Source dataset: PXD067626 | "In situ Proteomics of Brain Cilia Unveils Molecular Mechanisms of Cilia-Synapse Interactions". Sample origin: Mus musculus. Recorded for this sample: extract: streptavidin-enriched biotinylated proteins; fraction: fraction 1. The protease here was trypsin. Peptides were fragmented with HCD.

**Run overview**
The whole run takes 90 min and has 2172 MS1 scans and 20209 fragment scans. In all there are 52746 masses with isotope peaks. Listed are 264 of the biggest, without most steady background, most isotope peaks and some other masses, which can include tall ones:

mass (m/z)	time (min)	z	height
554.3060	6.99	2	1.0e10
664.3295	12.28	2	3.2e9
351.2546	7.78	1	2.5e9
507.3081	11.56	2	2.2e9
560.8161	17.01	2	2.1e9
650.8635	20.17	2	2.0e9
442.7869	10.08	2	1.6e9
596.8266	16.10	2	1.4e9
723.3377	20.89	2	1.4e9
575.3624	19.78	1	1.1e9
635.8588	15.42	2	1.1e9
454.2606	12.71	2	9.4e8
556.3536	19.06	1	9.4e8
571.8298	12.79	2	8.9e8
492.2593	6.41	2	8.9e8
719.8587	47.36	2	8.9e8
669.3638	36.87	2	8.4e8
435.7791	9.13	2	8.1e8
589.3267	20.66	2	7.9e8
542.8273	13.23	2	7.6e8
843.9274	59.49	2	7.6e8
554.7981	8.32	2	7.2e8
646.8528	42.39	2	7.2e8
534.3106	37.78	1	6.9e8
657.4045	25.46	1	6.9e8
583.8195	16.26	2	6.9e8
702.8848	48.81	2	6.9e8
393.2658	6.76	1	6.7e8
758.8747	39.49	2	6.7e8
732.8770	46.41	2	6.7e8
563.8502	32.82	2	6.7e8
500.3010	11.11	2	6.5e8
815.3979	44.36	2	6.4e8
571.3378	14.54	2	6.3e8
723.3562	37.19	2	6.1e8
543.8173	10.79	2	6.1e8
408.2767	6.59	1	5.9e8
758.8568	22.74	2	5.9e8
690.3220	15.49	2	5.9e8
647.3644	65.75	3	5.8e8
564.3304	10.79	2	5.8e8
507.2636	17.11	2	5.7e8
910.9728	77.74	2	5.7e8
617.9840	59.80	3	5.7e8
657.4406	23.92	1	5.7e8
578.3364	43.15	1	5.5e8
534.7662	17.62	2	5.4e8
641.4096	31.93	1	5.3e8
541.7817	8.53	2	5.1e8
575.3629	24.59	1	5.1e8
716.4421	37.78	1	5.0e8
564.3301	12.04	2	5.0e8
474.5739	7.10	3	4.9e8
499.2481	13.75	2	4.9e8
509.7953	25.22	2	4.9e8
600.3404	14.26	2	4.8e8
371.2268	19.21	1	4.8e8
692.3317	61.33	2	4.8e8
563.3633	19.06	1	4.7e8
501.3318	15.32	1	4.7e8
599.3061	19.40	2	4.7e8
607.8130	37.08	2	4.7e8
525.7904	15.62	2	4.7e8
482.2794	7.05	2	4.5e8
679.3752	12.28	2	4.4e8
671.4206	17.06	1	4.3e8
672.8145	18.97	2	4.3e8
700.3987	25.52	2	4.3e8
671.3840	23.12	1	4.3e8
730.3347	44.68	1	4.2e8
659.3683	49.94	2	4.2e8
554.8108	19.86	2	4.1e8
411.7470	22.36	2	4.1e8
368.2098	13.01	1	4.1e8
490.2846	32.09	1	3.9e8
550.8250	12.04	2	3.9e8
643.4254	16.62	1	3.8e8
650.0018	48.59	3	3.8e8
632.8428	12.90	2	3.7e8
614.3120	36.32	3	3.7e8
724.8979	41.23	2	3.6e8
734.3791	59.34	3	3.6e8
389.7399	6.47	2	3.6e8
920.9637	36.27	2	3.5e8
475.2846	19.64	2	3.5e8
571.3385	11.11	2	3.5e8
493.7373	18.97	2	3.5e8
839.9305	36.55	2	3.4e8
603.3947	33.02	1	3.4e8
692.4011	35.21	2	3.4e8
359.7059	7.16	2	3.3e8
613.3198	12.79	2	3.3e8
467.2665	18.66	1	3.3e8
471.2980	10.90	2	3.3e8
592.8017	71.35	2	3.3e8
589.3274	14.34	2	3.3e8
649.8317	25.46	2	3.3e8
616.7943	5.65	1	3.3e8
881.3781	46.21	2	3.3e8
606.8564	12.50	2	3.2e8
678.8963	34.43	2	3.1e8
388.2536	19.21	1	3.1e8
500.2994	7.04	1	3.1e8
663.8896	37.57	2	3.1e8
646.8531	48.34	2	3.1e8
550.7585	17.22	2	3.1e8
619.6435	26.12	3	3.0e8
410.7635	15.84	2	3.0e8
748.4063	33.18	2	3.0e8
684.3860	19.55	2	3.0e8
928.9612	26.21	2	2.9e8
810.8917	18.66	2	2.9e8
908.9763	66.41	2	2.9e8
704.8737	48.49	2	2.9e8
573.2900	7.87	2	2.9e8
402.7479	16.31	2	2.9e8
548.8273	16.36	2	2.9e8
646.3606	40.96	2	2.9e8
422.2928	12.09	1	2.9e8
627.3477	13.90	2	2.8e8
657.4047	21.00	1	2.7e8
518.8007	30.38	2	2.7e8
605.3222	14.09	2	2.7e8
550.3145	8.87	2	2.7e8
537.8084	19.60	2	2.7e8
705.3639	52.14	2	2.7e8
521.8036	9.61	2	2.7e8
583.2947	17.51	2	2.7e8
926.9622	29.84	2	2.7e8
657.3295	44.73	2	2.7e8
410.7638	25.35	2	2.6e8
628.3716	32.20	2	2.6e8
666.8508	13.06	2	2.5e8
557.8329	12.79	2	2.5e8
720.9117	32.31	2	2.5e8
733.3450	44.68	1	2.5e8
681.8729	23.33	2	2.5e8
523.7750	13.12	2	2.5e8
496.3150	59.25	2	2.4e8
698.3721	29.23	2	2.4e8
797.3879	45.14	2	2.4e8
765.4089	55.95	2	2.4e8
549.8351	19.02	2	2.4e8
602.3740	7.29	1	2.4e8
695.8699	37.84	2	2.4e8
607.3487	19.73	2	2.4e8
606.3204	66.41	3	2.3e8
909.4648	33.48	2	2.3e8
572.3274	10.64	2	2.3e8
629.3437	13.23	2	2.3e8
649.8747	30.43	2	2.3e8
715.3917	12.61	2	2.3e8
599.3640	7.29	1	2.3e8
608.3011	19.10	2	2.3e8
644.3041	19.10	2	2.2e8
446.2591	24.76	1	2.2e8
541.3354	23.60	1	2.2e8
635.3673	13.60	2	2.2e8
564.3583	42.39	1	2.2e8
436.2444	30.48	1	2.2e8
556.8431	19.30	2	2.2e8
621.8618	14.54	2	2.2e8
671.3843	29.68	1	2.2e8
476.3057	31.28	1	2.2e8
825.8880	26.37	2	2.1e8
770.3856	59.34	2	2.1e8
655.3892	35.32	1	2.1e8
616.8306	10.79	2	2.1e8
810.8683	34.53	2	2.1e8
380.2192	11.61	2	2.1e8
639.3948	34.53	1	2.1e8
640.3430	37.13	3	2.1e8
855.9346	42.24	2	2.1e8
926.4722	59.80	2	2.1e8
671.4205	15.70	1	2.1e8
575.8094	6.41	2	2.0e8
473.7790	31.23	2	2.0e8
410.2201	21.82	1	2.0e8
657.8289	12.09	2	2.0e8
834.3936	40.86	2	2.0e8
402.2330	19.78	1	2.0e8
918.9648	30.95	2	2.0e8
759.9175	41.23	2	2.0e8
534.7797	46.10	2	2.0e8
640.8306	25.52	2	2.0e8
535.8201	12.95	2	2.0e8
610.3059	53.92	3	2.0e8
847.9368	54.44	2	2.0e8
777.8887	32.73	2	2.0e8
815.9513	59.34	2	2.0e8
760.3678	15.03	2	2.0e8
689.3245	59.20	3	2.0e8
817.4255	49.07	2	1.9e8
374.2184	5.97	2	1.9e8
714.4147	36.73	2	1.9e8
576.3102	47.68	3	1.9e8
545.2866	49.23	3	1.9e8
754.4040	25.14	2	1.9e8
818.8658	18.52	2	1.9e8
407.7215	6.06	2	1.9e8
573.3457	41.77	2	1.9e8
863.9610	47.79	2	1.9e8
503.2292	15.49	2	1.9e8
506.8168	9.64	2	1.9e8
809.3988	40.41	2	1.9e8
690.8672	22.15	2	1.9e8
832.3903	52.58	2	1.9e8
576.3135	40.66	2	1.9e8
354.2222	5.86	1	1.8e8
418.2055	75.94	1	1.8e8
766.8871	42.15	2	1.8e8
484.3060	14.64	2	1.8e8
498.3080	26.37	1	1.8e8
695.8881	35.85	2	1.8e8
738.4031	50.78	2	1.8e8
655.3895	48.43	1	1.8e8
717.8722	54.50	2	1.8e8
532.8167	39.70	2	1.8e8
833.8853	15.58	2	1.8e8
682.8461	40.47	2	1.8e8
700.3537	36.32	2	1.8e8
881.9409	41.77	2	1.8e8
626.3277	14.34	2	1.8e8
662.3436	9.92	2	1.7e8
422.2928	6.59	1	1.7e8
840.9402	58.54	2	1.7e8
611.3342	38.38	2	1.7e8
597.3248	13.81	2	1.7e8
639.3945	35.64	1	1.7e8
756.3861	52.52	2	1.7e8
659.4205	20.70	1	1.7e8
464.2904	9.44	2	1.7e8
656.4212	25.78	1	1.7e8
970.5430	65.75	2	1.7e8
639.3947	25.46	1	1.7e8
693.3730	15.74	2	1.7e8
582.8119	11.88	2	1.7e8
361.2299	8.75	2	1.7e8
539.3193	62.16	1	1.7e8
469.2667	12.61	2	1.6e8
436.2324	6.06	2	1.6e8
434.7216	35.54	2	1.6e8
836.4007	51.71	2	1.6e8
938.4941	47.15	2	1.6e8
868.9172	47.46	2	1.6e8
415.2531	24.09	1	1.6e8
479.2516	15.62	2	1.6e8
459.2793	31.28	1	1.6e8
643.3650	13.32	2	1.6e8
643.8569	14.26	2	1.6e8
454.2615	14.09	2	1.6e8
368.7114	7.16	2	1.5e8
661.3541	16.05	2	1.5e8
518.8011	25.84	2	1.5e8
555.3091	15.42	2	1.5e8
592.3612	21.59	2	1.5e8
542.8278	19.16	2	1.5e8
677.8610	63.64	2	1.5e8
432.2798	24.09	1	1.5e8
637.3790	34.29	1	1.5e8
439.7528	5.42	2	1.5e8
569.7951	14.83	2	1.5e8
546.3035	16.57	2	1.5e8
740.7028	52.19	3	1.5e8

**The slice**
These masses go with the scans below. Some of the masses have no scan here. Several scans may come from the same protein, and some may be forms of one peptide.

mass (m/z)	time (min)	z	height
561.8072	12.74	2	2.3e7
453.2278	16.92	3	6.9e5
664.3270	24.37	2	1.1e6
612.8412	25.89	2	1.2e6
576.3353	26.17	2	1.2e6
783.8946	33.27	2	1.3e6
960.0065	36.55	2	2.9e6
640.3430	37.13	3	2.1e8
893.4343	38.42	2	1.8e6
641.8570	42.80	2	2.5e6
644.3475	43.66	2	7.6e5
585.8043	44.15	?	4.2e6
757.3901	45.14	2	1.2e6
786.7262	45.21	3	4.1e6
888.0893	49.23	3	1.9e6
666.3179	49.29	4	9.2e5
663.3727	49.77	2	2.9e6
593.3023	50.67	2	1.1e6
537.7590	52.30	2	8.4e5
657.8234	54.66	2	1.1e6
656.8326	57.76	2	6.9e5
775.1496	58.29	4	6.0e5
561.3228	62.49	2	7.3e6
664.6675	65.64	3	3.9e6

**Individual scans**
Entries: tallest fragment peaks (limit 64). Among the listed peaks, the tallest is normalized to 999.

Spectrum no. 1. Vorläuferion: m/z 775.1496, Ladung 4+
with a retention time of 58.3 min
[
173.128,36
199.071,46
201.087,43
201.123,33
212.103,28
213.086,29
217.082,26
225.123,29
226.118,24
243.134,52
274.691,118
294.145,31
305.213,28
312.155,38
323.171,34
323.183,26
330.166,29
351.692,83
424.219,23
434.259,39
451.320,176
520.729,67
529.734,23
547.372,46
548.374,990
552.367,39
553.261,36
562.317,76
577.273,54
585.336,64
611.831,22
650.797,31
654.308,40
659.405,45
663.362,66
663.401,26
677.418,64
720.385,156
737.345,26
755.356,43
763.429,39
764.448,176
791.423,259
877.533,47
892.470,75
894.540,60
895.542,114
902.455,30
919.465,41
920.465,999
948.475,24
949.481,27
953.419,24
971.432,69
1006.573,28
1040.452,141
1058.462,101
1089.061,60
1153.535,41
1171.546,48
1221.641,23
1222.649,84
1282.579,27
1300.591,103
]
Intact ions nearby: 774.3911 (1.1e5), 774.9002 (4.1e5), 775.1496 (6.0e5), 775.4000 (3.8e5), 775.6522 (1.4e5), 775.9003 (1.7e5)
Marked peaks: 920.465 [b7], 548.374 [y2], 791.423 [b6], 451.320 [y1], 764.448 [y4], 720.385 [b5], 274.691 [y2²⁺], 562.317 [b3], 892.470 [a7], 663.362 [b4], 677.418 [y3], 1089.061 [y17²⁺], 243.134 [int. LE], 877.533 [y5], 199.071 [int. SE-H2O], 659.405 [y3-H2O], 201.087 [int. AE], 919.465 [y14-NH3²⁺], 654.308 [int. PPQTET], 763.429 [a6], 434.259 [b1], 312.155 [int. ESL-H2O], 553.261 [int. PPQTE], 173.128 [int. SL-CO], 323.171 [int. PPQ], 201.123 [int. SL], 902.455 [b7-H2O], 225.123 [int. LE-H2O], 330.166 [int. ESL], 305.213 [cleaved tag], 1006.573 [y6], 217.082 [int. SE], 226.118 [int. PQ], 424.219 [int. PPQT]
Matches:
- [TMTpro]-EGATGAEPPQTETTSESLELSEPK[TMTpro] as its M+1 isotope (confidence 0.99)
Source protein: Ankyrin-2 (Ank2, Q8C8R3)

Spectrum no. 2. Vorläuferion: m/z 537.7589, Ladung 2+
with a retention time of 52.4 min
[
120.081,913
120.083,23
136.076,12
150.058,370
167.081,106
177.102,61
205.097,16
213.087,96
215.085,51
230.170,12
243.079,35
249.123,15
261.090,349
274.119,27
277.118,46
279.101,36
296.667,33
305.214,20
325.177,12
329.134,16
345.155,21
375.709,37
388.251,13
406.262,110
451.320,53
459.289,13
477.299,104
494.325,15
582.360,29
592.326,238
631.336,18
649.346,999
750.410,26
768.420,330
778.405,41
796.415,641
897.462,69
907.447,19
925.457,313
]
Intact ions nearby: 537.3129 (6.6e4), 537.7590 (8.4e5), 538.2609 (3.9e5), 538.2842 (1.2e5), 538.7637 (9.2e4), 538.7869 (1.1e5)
Marked peaks: 649.346 [b4], 120.081 [immonium F], 796.415 [b5], 150.058 [y1], 261.090 [y2-H2O], 768.420 [a5], 925.457 [b6], 592.326 [b3], 406.262 [b1], 477.299 [b2], 897.462 [a6], 177.102 [int. GF-CO], 277.118 [int. FE], 778.405 [b5-H2O], 279.101 [y2], 305.214 [cleaved tag], 907.447 [b6-H2O], 631.336 [b4-H2O], 205.097 [int. GF], 249.123 [int. FE-CO], 459.289 [b2-H2O]
Matches:
- [TMTpro]-TADGFEM (confidence 0.99)
Source protein: Retinol dehydrogenase 11 (Rdh11, Q9QYF1)

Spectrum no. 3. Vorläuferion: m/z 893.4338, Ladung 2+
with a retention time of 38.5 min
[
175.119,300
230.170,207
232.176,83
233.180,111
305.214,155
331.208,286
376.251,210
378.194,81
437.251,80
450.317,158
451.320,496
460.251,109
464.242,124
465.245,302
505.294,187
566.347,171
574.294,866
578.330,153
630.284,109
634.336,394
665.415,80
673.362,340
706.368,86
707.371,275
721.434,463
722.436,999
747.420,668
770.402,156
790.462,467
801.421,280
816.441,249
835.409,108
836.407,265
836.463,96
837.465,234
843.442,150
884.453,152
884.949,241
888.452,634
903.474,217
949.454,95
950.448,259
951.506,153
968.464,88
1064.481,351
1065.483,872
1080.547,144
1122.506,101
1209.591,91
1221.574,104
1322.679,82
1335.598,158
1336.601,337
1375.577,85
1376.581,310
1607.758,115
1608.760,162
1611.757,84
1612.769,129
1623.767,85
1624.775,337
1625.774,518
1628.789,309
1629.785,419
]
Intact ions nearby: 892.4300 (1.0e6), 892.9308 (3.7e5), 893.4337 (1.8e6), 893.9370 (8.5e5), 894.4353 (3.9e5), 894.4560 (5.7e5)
Marked peaks: 574.294 [y5], 747.420 [b4], 888.452 [y8], 634.336 [b3], 673.362 [y6], 175.119 [y1], 331.208 [y3], 801.421 [y7], 376.251 [b1], 505.294 [b2], 305.214 [cleaved tag], 1612.769 [b12+i], 460.251 [y4], 1611.757 [b12]
Matches:
- [TMTpro]-AEELC[Trioxidation]SQVNEGVR (confidence 0.90)
Source protein: Intersectin-1 (Itsn1, Q9Z0R4) (or a close relative)

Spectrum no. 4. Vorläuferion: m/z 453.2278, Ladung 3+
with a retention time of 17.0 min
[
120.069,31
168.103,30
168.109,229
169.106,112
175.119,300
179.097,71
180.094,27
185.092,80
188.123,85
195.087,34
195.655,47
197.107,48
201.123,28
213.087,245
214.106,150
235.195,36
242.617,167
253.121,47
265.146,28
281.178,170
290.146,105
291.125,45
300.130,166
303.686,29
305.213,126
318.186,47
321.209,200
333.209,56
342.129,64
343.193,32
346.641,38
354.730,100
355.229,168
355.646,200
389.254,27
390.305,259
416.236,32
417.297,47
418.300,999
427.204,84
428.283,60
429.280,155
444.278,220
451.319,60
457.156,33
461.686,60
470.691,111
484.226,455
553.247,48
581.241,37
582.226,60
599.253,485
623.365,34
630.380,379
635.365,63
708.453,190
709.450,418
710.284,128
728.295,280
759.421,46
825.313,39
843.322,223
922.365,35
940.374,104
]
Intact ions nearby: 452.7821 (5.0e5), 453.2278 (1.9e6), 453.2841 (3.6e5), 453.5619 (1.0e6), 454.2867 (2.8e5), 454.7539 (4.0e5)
Marked peaks: 418.300 [b1], 599.253 [y5], 484.226 [y4], 630.380 [b3], 175.119 [y1], 728.295 [y6], 390.305 [a1], 213.087 [int. PD], 843.322 [y7], 355.646 [y6-H2O²⁺], 242.617 [y4²⁺], 300.130 [y5²⁺], 214.106 [y3²⁺], 710.284 [y6-H2O], 305.213 [cleaved tag], 470.691 [y8²⁺], 290.146 [y2], 940.374 [y8], 427.204 [y3], 185.092 [int. PD-CO], 342.129 [int. PDE], 582.226 [y5-NH3], 461.686 [y8-H2O²⁺], 759.421 [b4], 291.125 [y5-H2O²⁺], 825.313 [y7-H2O], 581.241 [y5-H2O], 922.365 [y8-H2O], 195.087 [int. GH], 457.156 [int. PDEN[Deamidated]]
Matches:
- [TMTpro]-IPDEN[Deamidated]GHDR (confidence 0.99)
Source protein: Ankyrin-2 (Ank2, Q8C8R3)

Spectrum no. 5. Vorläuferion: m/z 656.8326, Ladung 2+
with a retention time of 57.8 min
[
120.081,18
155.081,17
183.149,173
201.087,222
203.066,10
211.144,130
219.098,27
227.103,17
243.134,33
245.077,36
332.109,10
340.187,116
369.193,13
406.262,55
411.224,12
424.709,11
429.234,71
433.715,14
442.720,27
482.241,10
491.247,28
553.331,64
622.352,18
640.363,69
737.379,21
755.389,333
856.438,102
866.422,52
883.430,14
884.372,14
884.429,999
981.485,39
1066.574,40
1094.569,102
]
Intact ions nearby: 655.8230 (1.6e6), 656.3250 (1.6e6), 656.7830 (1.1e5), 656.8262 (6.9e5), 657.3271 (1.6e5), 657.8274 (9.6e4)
Marked peaks: 884.429 [b5], 755.389 [b4], 201.087 [y2-H2O], 183.149 [int. PL-CO], 211.144 [int. PL], 340.187 [int. EPL], 1094.569 [b7], 856.438 [a5], 429.234 [y4], 640.363 [b3], 553.331 [b2], 406.262 [b1], 866.422 [b5-H2O], 1066.574 [a7], 981.485 [b6], 245.077 [int. DE], 243.134 [int. LE], 219.098 [y2], 737.379 [b4-H2O], 120.081 [immonium F], 622.352 [b3-H2O], 227.103 [int. EP], 411.224 [y4-H2O], 332.109 [int. SDE], 203.066 [int. SD]
Matches:
- [TMTpro]-TFSDEPLEA (confidence 0.99)
Source protein: Xaa-Pro aminopeptidase 1 (Xpnpep1, Q6P1B1)

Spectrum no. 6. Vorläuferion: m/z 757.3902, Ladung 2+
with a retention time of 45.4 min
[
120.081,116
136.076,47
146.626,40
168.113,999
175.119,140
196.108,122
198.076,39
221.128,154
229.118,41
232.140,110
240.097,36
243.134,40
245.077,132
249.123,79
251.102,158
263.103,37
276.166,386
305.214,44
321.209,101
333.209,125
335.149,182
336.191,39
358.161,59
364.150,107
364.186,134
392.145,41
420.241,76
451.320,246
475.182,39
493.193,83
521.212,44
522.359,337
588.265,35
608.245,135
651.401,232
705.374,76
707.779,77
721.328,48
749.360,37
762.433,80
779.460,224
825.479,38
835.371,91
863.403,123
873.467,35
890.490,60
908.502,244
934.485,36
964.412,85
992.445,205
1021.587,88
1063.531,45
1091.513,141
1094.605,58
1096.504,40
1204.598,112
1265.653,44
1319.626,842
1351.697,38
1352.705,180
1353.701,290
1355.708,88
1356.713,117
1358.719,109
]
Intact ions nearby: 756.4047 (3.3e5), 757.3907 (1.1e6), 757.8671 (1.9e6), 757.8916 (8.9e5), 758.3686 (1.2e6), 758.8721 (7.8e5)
Marked peaks: 522.359 [y2], 451.320 [y1], 908.502 [y5], 651.401 [y3], 779.460 [y4], 221.128 [a2], 120.081 [immonium F], 364.150 [b3], 1021.587 [y6], 493.193 [b4], 762.433 [y4-NH3], 249.123 [b2], 890.490 [y5-H2O], 358.161 [int. DEL], 305.214 [cleaved tag], 1265.653 [y8], 392.145 [int. FDE], 475.182 [b4-H2O], 588.265 [b5-H2O]
Matches:
- TFDELEQEAK[TMTpro] (confidence 0.99)
Source protein: Ankyrin-2 (Ank2, Q8C8R3)

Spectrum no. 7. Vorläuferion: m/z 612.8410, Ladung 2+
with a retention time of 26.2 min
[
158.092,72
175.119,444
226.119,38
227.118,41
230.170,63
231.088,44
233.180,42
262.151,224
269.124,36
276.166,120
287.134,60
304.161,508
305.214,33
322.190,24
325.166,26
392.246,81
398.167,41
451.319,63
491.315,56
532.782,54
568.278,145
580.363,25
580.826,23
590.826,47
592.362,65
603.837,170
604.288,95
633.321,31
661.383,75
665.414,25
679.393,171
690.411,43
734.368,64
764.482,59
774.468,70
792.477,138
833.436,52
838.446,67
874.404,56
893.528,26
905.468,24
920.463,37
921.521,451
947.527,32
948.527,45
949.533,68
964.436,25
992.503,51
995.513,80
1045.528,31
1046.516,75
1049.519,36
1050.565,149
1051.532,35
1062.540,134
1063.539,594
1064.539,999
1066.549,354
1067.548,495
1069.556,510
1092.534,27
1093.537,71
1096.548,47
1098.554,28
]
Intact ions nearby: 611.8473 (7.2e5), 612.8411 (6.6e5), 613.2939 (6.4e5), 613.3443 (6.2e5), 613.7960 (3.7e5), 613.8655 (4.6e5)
Marked peaks: 304.161 [y2], 921.521 [b6], 175.119 [y1], 679.393 [b4], 603.837 [p-H2O²⁺], 1050.565 [b7], 792.477 [b5], 392.246 [b1], 661.383 [b4-H2O], 158.092 [y1-NH3], 774.468 [b5-H2O], 592.362 [b3], 734.368 [y6], 287.134 [y2-NH3], 764.482 [a5], 491.315 [b2], 833.436 [y7], 305.214 [cleaved tag], 633.321 [y5], 893.528 [a6]
Matches:
- [TMTpro]-SVTSIEER (confidence 0.99)
Source protein: NEDD8-activating enzyme E1 catalytic subunit (Uba3, Q8C878)

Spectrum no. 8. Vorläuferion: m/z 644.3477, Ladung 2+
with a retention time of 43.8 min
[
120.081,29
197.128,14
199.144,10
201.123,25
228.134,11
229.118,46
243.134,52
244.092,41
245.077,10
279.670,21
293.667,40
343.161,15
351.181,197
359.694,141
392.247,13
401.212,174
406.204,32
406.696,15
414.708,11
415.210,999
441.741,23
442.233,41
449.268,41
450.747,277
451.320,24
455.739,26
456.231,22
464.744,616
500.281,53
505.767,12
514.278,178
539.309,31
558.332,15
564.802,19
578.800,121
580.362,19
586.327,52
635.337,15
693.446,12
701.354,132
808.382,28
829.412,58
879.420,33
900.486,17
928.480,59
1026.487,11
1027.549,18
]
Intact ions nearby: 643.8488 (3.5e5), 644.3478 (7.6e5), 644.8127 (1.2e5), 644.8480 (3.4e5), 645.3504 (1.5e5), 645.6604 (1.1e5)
Marked peaks: 415.210 [b5²⁺], 464.744 [b6²⁺], 351.181 [b4²⁺], 514.278 [b7²⁺], 701.354 [b4], 578.800 [b8²⁺], 928.480 [b6], 829.412 [b5], 586.327 [b3], 243.134 [y2-H2O], 229.118 [int. VE], 244.092 [int. DQ], 442.233 [int. DQVV], 449.268 [b2], 879.420 [y8-NH3], 406.204 [b5-H2O²⁺], 455.739 [b6-H2O²⁺], 201.123 [int. VE-CO], 456.231 [b6-NH3²⁺], 1027.549 [b7], 900.486 [a6], 635.337 [p-H2O²⁺], 558.332 [a3], 406.696 [b5-NH3²⁺], 343.161 [int. DQV], 392.247 [b1], 505.767 [b7-NH3²⁺], 228.134 [int. QV], 199.144 [int. VV]
Matches:
- [TMTpro]-SGHDQVVEL (confidence 0.99)
Source protein: Ankyrin-2 (Ank2, Q8C8R3)

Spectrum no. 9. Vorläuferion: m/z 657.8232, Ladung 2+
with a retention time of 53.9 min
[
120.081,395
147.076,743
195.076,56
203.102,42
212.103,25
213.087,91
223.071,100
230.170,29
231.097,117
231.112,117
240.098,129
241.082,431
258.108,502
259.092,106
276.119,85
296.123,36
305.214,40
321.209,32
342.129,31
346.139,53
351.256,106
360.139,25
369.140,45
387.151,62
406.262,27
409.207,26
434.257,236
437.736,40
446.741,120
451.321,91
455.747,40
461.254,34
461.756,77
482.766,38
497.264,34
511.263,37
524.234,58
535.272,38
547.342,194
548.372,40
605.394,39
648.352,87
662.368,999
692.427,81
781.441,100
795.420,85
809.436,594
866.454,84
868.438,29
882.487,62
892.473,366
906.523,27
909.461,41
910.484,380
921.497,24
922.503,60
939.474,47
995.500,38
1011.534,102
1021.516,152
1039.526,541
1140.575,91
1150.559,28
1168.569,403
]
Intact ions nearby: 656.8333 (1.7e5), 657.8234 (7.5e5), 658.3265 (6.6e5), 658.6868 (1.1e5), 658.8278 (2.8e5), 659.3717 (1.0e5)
Marked peaks: 662.368 [b3], 147.076 [y1], 809.436 [b4], 1039.526 [b6], 258.108 [y2-H2O], 1168.569 [b7], 120.081 [immonium F], 910.484 [b5], 892.473 [b5-H2O], 434.257 [b1], 547.342 [b2], 1021.516 [b6-H2O], 231.097 [int. TE], 259.092 [y2-NH3], 1011.534 [a6], 781.441 [a4], 213.087 [int. TE-H2O], 1140.575 [a7], 276.119 [y2], 387.151 [y3-H2O], 882.487 [a5], 203.102 [int. TE-CO], 305.214 [cleaved tag], 342.129 [int. TEE-H2O], 1150.559 [b7-H2O], 406.262 [a1], 360.139 [int. TEE]
Matches:
- [TMTpro]-ELDFTEEQ (confidence 0.99)
Source protein: Ankyrin-2 (Ank2, Q8C8R3)

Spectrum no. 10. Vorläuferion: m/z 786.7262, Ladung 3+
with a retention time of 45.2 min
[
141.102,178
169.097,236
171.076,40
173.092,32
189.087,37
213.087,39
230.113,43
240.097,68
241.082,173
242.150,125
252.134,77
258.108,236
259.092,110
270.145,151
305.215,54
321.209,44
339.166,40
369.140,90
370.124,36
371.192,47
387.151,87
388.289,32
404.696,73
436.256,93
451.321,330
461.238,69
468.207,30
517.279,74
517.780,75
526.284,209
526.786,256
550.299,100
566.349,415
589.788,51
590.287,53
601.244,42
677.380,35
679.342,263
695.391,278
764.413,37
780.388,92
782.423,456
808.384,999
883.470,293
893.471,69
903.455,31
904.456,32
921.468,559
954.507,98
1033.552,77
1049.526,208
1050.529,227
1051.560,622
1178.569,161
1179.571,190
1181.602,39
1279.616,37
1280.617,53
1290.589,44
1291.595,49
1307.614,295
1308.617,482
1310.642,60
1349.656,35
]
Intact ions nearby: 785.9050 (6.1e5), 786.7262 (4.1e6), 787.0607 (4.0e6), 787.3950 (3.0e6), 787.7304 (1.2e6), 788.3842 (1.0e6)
Marked peaks: 808.384 [b4], 1051.560 [y7], 921.468 [b5], 782.423 [y4], 566.349 [y2], 451.321 [y1], 1307.614 [b8], 883.470 [y5], 695.391 [y3], 679.342 [b3], 526.786 [y7²⁺+i], 258.108 [int. QE], 169.097 [int. PA], 1050.529 [b6+i], 526.284 [y7²⁺], 1049.526 [b6], 1179.571 [b7+i], 141.102 [int. PA-CO], 241.082 [int. EE-H2O], 1178.569 [b7], 270.145 [int. PAT], 242.150 [int. IQ], 259.092 [int. EE], 550.299 [b2], 954.507 [y6], 436.256 [b1], 780.388 [a4], 369.140 [int. QEE-H2O], 387.151 [int. QEE], 1033.552 [y7-H2O], 252.134 [int. PAT-H2O], 517.780 [y7-H2O²⁺+i], 517.279 [y7-H2O²⁺], 893.471 [a5], 240.097 [int. QE-H2O], 305.215 [cleaved tag], 1280.617 [a8+i], 1291.595 [b8-NH3+i], 371.192 [int. EIQ], 1290.589 [b8-NH3], 230.113 [int. QE-CO], 601.244 [int. PATSED], 171.076 [int. TS-H2O], 1279.616 [a8], 189.087 [int. TS], 764.413 [y4-H2O], 677.380 [y3-H2O], 904.456 [b5-H2O+i], 173.092 [int. AT], 903.455 [b5-H2O]
Matches:
- [TMTpro]-MNEEIQEEPATSEDK[TMTpro] (confidence 0.99)
Source protein: Ankyrin-2 (Ank2, Q8C8R3)

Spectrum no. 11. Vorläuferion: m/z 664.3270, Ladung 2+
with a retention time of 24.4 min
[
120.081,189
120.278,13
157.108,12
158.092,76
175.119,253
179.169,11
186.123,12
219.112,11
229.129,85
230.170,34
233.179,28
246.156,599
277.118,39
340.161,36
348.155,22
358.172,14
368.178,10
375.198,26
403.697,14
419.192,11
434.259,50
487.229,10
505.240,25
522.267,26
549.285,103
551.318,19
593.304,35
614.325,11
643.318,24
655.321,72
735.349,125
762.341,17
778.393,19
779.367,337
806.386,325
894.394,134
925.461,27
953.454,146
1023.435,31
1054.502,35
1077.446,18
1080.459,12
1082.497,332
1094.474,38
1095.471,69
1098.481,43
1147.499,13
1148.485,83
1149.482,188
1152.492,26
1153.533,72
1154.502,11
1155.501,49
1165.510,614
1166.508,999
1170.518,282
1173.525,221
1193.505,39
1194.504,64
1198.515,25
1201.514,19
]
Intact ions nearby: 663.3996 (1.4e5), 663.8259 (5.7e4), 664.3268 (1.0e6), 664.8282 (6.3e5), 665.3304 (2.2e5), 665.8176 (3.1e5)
Marked peaks: 246.156 [y2], 779.367 [y7], 1082.497 [b7], 806.386 [b5], 175.119 [y1], 120.081 [immonium F], 953.454 [b6], 894.394 [y8], 735.349 [b4], 549.285 [b2], 229.129 [y2-NH3], 158.092 [y1-NH3], 655.321 [p-H2O²⁺], 1153.533 [b8], 434.259 [b1], 277.118 [int. FE], 1054.502 [a7], 593.304 [y5], 925.461 [a6], 375.198 [y3], 522.267 [y4], 505.240 [y4-NH3], 348.155 [int. AFE], 778.393 [a5], 762.341 [y7-NH3], 358.172 [y3-NH3], 157.108 [y1-H2O], 219.112 [int. AF], 419.192 [int. AAFE]
Matches:
- [TMTpro]-EDDAAFEAR (confidence 0.99)
Source protein: Ankyrin-2 (Ank2, Q8C8R3)

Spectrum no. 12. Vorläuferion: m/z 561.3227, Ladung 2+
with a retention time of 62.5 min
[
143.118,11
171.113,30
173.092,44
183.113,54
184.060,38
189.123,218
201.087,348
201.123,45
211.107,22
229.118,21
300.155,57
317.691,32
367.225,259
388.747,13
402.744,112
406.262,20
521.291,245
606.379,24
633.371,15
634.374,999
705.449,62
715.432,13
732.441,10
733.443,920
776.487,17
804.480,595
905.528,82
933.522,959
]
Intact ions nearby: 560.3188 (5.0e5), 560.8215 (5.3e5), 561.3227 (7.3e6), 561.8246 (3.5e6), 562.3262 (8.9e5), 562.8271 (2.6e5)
Marked peaks: 634.374 [b3], 933.522 [b6], 733.443 [b4], 804.480 [b5], 201.087 [int. AE], 521.291 [b2], 189.123 [y2], 905.528 [a6], 705.449 [a4], 300.155 [y3-H2O], 201.123 [int. DL-CO], 173.092 [int. AE-CO], 171.113 [y2-H2O], 606.379 [a3], 229.118 [int. DL], 406.262 [b1], 776.487 [a5], 715.432 [b4-H2O]
Matches:
- [TMTpro]-TDLVAEVA (confidence 0.99)
Source protein: Ankyrin-2 (Ank2, Q8C8R3)

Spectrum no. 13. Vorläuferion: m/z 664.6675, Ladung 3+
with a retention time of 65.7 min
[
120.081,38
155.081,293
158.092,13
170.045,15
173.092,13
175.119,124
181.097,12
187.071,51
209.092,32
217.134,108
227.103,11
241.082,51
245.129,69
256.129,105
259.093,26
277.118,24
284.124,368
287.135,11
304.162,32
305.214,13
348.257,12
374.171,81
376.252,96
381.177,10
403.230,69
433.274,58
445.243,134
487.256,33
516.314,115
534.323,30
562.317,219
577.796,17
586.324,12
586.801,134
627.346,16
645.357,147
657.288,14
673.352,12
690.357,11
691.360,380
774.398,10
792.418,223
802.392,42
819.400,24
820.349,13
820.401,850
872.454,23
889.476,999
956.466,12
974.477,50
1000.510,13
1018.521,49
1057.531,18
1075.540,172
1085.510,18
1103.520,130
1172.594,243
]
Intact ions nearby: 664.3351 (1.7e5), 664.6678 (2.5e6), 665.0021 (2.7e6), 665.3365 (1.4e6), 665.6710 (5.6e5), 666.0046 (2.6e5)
Marked peaks: 889.476 [y7], 820.401 [b5], 691.360 [b4], 284.124 [int. EPG], 155.081 [int. PG], 1172.594 [y10], 792.418 [y6], 562.317 [b3], 1075.540 [y9], 645.357 [y5], 445.243 [y7²⁺], 586.801 [y10²⁺], 1103.520 [b8], 175.119 [y1], 516.314 [y4], 217.134 [int. PF-CO], 376.252 [b1], 374.171 [int. EPF], 245.129 [int. PF], 403.230 [y3], 433.274 [b2], 187.071 [int. GE], 241.082 [int. EE-H2O], 974.477 [b7], 1018.521 [y8], 802.392 [b5-H2O], 120.081 [immonium F], 487.256 [int. PFEI], 209.092 [int. EP-H2O], 304.162 [y2], 534.323 [a3], 259.093 [int. EE], 277.118 [int. FE], 872.454 [y7-NH3], 1085.510 [b8-H2O], 1057.531 [y9-H2O], 577.796 [y10-H2O²⁺], 627.346 [y5-H2O], 657.288 [int. PGEPFE], 158.092 [y1-NH3], 305.214 [cleaved tag], 1000.510 [y8-H2O], 586.324 [int. PFEIV], 956.466 [b7-H2O], 673.352 [b4-H2O], 348.257 [a1], 227.103 [int. EP], 287.135 [y2-NH3], 381.177 [int. PGEP]
Matches:
- [TMTpro]-AGEEEPGEPFEIVER (confidence 0.99)
Source protein: Ankyrin-2 (Ank2, Q8C8R3)

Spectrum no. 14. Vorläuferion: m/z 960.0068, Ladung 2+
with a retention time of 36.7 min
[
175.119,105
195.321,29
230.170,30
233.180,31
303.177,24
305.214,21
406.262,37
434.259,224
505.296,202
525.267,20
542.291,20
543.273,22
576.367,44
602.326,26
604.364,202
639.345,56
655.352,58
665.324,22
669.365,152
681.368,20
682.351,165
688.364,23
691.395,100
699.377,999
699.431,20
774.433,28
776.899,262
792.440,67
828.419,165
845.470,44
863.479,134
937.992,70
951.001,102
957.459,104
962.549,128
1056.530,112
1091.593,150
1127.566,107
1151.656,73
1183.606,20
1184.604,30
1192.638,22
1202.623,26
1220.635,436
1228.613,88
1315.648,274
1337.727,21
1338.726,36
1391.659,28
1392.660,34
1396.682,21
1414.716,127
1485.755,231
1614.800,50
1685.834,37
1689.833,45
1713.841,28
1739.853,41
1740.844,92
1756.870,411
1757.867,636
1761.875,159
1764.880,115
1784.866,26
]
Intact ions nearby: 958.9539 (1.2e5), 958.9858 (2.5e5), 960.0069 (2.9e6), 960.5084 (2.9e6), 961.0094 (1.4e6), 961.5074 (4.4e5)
Marked peaks: 699.377 [y6], 1220.635 [b9], 1315.648 [y12], 1485.755 [y14], 434.259 [b1], 604.364 [b3], 505.296 [b2], 828.419 [y7], 682.351 [y6-NH3], 1091.593 [b8], 863.479 [b6], 962.549 [b7], 1056.530 [y9], 1127.566 [y10], 175.119 [y1], 957.459 [y8], 951.001 [p-H2O²⁺], 691.395 [b4], 1228.613 [y11], 792.440 [b5], 845.470 [b6-H2O], 576.367 [a3], 406.262 [a1], 774.433 [b5-H2O], 602.326 [y5], 1202.623 [b9-H2O], 303.177 [y2], 1192.638 [a9], 305.214 [cleaved tag], 681.368 [y6-H2O], 525.267 [int. PPTTQ]
Matches:
- [TMTpro]-EAVSTAVEEPPTTQR (confidence 0.99)
Source protein: Ankyrin-2 (Ank2, Q8C8R3)

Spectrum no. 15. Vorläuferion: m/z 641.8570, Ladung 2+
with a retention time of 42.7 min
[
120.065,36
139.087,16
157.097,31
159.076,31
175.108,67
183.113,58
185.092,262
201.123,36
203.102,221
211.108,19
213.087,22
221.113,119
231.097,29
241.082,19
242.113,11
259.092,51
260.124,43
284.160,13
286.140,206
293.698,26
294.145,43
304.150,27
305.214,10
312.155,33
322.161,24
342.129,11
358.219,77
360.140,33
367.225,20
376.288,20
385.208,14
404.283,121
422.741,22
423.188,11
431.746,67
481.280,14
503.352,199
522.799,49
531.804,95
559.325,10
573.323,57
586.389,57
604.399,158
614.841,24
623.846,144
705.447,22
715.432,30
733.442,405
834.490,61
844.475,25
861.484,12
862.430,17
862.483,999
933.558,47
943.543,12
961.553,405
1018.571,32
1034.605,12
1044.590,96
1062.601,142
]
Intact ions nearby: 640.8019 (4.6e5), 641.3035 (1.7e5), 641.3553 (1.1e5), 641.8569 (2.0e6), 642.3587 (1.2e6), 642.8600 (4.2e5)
Marked peaks: 862.483 [b5], 733.442 [b4], 961.553 [b6], 203.102 [y2-H2O], 503.352 [b2], 604.399 [b3], 1062.601 [b7], 404.283 [b1], 221.113 [y2], 1044.590 [b7-H2O], 834.490 [a5], 183.113 [int. VT-H2O], 586.389 [b3-H2O], 259.092 [int. EE], 933.558 [a6], 120.065 [y1], 201.123 [int. VT], 360.140 [int. TEE], 715.432 [b4-H2O], 231.097 [int. TE], 304.150 [y3-H2O], 844.475 [b5-H2O], 322.161 [y3], 705.447 [a4], 213.087 [int. TE-H2O], 376.288 [a1], 241.082 [int. EE-H2O], 1034.605 [a7], 943.543 [b6-H2O], 342.129 [int. TEE-H2O], 305.214 [cleaved tag]
Matches:
- [TMTpro]-VVTEEVTTT (confidence 0.99)
Source protein: Ankyrin-2 (Ank2, Q8C8R3)

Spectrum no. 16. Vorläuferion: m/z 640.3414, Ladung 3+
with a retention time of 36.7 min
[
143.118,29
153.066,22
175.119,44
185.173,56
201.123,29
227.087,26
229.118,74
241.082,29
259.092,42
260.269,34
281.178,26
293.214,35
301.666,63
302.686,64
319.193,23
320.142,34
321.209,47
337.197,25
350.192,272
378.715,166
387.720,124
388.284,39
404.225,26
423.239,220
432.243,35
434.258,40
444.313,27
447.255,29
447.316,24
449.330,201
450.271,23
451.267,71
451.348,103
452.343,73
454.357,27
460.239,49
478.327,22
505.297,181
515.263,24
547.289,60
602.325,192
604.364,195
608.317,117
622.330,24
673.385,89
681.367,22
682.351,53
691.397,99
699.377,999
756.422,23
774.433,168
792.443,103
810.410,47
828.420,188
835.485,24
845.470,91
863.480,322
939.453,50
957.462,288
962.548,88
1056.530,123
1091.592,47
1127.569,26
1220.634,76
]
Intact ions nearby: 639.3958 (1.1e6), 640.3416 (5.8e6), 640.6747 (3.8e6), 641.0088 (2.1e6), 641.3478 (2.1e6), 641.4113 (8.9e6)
The same neutral mass as scan 14, in a different charge state and at about the same time. Recurring here: scan 14's b9, y1, y5, y6, y7, y8, y9 and y10.
Marked peaks: 699.377 [y6], 863.480 [b6], 957.462 [y8], 350.192 [y6²⁺], 604.364 [b3], 602.325 [y5], 828.420 [y7], 505.297 [b2], 774.433 [b5-H2O], 1056.530 [y9], 792.443 [b5], 691.397 [b4], 845.470 [b6-H2O], 673.385 [b4-H2O], 962.548 [b7], 1220.634 [b9], 229.118 [int. VE], 301.666 [y5²⁺], 682.351 [y6-NH3], 939.453 [y8-H2O], 1091.592 [b8], 810.410 [y7-H2O], 175.119 [y1], 259.092 [int. EE], 434.258 [b1], 201.123 [int. VE-CO], 241.082 [int. EE-H2O], 1127.569 [y10], 404.225 [y3], 835.485 [a6], 681.367 [y6-H2O]
Matches:
- [TMTpro]-EAVSTAVEEPPTTQR (confidence 0.99)
Source protein: Ankyrin-2 (Ank2, Q8C8R3)

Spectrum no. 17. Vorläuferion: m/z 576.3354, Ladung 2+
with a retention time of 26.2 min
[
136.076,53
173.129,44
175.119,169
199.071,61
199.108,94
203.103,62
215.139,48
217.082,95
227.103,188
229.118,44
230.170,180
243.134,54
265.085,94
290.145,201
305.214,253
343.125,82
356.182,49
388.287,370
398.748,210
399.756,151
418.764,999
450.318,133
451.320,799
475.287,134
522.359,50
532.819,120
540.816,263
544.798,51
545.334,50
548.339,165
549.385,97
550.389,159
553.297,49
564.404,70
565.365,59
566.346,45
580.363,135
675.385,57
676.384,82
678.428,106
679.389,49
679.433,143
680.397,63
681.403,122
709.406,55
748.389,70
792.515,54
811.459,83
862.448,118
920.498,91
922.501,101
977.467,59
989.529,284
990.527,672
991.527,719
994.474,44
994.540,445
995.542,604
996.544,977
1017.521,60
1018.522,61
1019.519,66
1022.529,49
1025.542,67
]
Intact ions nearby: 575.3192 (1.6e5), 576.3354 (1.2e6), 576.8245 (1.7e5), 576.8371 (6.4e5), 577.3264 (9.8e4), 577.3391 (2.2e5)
Marked peaks: -
Matches: none found

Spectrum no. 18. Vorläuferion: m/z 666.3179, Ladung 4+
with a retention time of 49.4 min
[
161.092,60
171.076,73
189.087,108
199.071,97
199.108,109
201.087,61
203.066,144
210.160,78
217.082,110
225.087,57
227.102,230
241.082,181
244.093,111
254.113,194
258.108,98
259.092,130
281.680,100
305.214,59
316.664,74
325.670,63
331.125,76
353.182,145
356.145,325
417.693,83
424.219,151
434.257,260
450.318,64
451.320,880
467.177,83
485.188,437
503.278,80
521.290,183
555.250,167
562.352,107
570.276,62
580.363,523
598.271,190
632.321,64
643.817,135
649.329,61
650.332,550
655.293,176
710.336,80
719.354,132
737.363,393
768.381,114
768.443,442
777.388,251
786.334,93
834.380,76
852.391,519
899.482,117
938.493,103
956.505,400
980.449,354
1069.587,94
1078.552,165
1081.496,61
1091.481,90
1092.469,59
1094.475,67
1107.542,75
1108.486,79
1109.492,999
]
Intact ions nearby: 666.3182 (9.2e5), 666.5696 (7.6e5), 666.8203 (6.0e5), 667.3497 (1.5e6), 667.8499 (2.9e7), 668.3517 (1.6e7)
Marked peaks: 1109.492 [b7], 451.320 [y1], 650.332 [b3], 580.363 [y2], 852.391 [b5], 768.443 [y4], 485.188 [int. EPEE], 956.505 [y6], 737.363 [b4], 980.449 [b6], 356.145 [int. EPE], 434.257 [b1], 777.388 [y11²⁺], 227.102 [int. EP], 598.271 [int. PEEEI], 521.290 [b2], 241.082 [int. EE-H2O], 655.293 [int. PEEEIG], 203.066 [int. SD], 719.354 [b4-H2O], 259.092 [int. EE], 899.482 [y5], 768.381 [y11-H2O²⁺], 244.093 [int. DQ], 217.082 [int. SE], 199.108 [int. EP-CO], 189.087 [int. TS], 562.352 [y2-H2O], 938.493 [y6-H2O], 281.680 [y2-H2O²⁺], 258.108 [int. QE], 199.071 [int. SE-H2O], 1069.587 [y7], 1091.481 [b7-H2O], 503.278 [b2-H2O], 834.380 [b5-H2O], 331.125 [int. SDQ], 171.076 [int. TS-H2O], 632.321 [b3-H2O], 1081.496 [a7], 161.092 [int. TS-CO], 305.214 [cleaved tag], 1092.469 [b7-NH3]
Matches:
- [TMTpro]-ESESDQEPEEEIGMTSEK[TMTpro] (confidence 0.99)
Source protein: Ankyrin-2 (Ank2, Q8C8R3)

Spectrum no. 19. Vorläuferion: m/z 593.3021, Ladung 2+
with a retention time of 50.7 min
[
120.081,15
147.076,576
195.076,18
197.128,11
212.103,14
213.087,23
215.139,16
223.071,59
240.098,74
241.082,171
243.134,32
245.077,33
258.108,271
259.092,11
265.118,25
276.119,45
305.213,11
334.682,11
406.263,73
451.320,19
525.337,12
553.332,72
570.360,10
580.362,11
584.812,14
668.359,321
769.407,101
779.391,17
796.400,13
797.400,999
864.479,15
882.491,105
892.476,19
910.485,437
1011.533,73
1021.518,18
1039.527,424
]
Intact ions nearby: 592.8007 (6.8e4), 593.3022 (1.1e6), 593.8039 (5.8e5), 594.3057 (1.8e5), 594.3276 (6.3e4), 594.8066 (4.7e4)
Marked peaks: 797.400 [b4], 147.076 [y1], 910.485 [b5], 1039.527 [b6], 668.359 [b3], 258.108 [y2-H2O], 882.491 [a5], 769.407 [a4], 406.263 [b1], 1011.533 [a6], 553.332 [b2], 276.119 [y2], 245.077 [int. DE], 243.134 [int. EL], 892.476 [b5-H2O], 1021.518 [b6-H2O], 779.391 [b4-H2O], 215.139 [int. EL-CO], 120.081 [immonium F], 525.337 [a2], 259.092 [y2-NH3], 305.213 [cleaved tag]
Matches:
- [TMTpro]-TFDELEQ (confidence 0.99)
Source protein: Ankyrin-2 (Ank2, Q8C8R3)

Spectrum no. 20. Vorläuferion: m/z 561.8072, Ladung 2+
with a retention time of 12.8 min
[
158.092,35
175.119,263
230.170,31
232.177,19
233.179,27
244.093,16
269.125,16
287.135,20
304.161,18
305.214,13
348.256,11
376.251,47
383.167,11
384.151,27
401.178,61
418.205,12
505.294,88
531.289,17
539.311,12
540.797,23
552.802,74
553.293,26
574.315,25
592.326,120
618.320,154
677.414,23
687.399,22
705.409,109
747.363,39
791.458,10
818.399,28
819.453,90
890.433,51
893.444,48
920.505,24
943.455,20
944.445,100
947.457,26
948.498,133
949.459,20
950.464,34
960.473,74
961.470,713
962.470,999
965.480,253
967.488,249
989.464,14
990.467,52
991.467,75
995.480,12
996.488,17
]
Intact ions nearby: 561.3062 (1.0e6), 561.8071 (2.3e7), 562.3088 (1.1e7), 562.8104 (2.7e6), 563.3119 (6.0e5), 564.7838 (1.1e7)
Marked peaks: 175.119 [y1], 618.320 [y5], 948.498 [b6], 592.326 [b3], 705.409 [b4], 819.453 [b5], 505.294 [b2], 552.802 [p-H2O²⁺], 401.178 [y3-NH3], 376.251 [b1], 747.363 [y6], 158.092 [y1-NH3], 553.293 [p-NH3²⁺], 574.315 [b3-H2O], 920.505 [a6], 677.414 [a4], 687.399 [b4-H2O], 287.135 [y2-NH3], 304.161 [y2], 531.289 [y4], 305.214 [cleaved tag], 418.205 [y3], 348.256 [a1], 791.458 [a5]
Matches:
- [TMTpro]-AESINER (confidence 0.99)
Source protein: Intersectin-1 (Itsn1, Q9Z0R4)

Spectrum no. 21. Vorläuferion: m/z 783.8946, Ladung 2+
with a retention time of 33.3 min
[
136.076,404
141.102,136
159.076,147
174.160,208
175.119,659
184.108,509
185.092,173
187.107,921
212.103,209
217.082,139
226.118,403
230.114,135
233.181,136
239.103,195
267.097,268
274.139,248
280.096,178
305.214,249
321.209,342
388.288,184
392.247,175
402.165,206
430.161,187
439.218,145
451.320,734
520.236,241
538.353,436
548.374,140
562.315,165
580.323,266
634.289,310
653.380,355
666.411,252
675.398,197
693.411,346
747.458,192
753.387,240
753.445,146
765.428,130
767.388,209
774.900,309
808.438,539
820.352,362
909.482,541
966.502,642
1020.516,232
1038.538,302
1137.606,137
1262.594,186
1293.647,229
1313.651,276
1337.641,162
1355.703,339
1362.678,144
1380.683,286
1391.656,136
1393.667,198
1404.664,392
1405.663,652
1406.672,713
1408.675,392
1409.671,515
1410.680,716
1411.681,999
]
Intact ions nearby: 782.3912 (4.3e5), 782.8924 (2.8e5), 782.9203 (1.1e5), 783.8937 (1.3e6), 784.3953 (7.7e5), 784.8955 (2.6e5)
Marked peaks: 187.107 [y2], 966.502 [b7], 909.482 [b6], 808.438 [b5], 693.411 [b4], 774.900 [p-H2O²⁺], 1380.683 [b11], 580.323 [b3], 305.214 [cleaved tag], 274.139 [y3], 1293.647 [b10], 675.398 [b4-H2O], 392.247 [b1], 562.315 [b3-H2O], 1362.678 [b11-H2O]
Matches:
- [TMTpro]-STSIDTGPTESPA (confidence 0.99)
Source protein: Intersectin-1 (Itsn1, Q9Z0R4)

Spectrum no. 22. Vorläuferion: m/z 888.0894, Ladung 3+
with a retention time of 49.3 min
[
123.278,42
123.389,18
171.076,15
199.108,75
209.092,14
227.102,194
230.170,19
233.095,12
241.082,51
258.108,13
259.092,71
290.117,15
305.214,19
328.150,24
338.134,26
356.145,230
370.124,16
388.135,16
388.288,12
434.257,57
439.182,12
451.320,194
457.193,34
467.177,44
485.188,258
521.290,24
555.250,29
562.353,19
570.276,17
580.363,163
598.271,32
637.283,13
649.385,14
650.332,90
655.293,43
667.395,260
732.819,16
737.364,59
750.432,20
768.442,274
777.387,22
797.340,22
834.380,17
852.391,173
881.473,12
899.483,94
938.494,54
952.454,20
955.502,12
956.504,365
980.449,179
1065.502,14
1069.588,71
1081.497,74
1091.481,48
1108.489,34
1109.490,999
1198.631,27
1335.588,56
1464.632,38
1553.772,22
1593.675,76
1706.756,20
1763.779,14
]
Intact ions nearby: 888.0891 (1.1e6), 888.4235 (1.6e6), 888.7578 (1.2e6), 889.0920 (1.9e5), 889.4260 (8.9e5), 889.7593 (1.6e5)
The same neutral mass as scan 18, at another charge and at about the same time. Recurring here: that scan's b7, y1, y2, y4, y5, y6, y7 and y11²⁺.
Marked peaks: 1109.490 [b7], 956.504 [y6], 768.442 [y4], 667.395 [y3], 485.188 [int. EPEE], 356.145 [int. EPE], 227.102 [int. EP], 451.320 [y1], 980.449 [b6], 852.391 [b5], 580.363 [y2], 899.483 [y5], 650.332 [b3], 1593.675 [b11], 199.108 [int. EP-CO], 1081.497 [a7], 1069.588 [y7], 259.092 [int. EE], 737.364 [b4], 434.257 [b1], 1335.588 [b9], 938.494 [y6-H2O], 241.082 [int. EE-H2O], 1091.481 [b7-H2O], 655.293 [int. PEEEIG], 1464.632 [b10], 598.271 [int. PEEEI], 1198.631 [y8], 338.134 [int. EPE-H2O], 521.290 [b2], 1553.772 [y11], 777.387 [y11²⁺], 952.454 [a6], 1706.756 [b12], 750.432 [y4-H2O], 562.353 [y2-H2O], 305.214 [cleaved tag], 834.380 [b5-H2O], 370.124 [int. EEE-H2O], 388.135 [int. EEE], 290.117 [int. GMT], 649.385 [y3-H2O], 209.092 [int. EP-H2O], 1763.779 [b13], 258.108 [int. QE], 233.095 [int. MT], 881.473 [y5-H2O]
Matches:
- [TMTpro]-ESESDQEPEEEIGMTSEK[TMTpro] (confidence 0.99)
Source protein: Ankyrin-2 (Ank2, Q8C8R3)

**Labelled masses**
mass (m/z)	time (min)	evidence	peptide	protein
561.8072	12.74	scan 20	[TMTpro]-AESINER	Itsn1
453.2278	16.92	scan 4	[TMTpro]-IPDEN[Deamidated]GHDR	Ank2
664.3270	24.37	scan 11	[TMTpro]-EDDAAFEAR	Ank2
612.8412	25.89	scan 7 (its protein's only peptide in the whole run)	[TMTpro]-SVTSIEER	Uba3 (rests on one peptide)
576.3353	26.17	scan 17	not assigned	-
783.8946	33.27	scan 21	[TMTpro]-STSIDTGPTESPA	Itsn1
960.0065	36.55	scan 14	[TMTpro]-EAVSTAVEEPPTTQR	Ank2
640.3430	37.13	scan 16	[TMTpro]-EAVSTAVEEPPTTQR	Ank2
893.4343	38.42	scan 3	[TMTpro]-AEELC[Trioxidation]SQVNEGVR	Itsn1 (or a close relative)
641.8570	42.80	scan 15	[TMTpro]-VVTEEVTTT	Ank2
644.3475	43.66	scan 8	[TMTpro]-SGHDQVVEL	Ank2
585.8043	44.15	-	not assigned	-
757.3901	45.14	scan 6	TFDELEQEAK[TMTpro]	Ank2
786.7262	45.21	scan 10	[TMTpro]-MNEEIQEEPATSEDK[TMTpro]	Ank2
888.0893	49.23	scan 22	[TMTpro]-ESESDQEPEEEIGMTSEK[TMTpro]	Ank2
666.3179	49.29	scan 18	[TMTpro]-ESESDQEPEEEIGMTSEK[TMTpro]	Ank2
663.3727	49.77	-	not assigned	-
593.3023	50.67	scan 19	[TMTpro]-TFDELEQ	Ank2
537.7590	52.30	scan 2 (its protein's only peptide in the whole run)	[TMTpro]-TADGFEM	Rdh11 (rests on one peptide)
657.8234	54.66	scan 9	[TMTpro]-ELDFTEEQ	Ank2
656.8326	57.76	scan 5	[TMTpro]-TFSDEPLEA	Xpnpep1
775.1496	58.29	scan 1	[TMTpro]-EGATGAEPPQTETTSESLELSEPK[TMTpro] as its M+1 isotope	Ank2
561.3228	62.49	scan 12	[TMTpro]-TDLVAEVA	Ank2
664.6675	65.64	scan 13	[TMTpro]-AGEEEPGEPFEIVER	Ank2

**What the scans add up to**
- Scans 1, 4, 6, 8, 9, 10, 11, 12, 13, 14, 15, 16, 18, 19 and 22: 13 peptides of Ankyrin-2 (Ank2, Q8C8R3). These scans cover residues 309-317, 815-823, 1425-1442, 1507-1521, 2455-2462, 2556-2565, 2683-2697, 3007-3015, 3106-3129, 3173-3187, 3503-3511 and 3543-3550 of its 3898 residues.
- Scans 3, 20 and 21: 3 peptides of Intersectin-1 (Itsn1, Q9Z0R4). These scans cover residues 969-981, 1406-1418 and 1546-1552 of its 1714 residues. 1 of the peptides could also come from a close relative.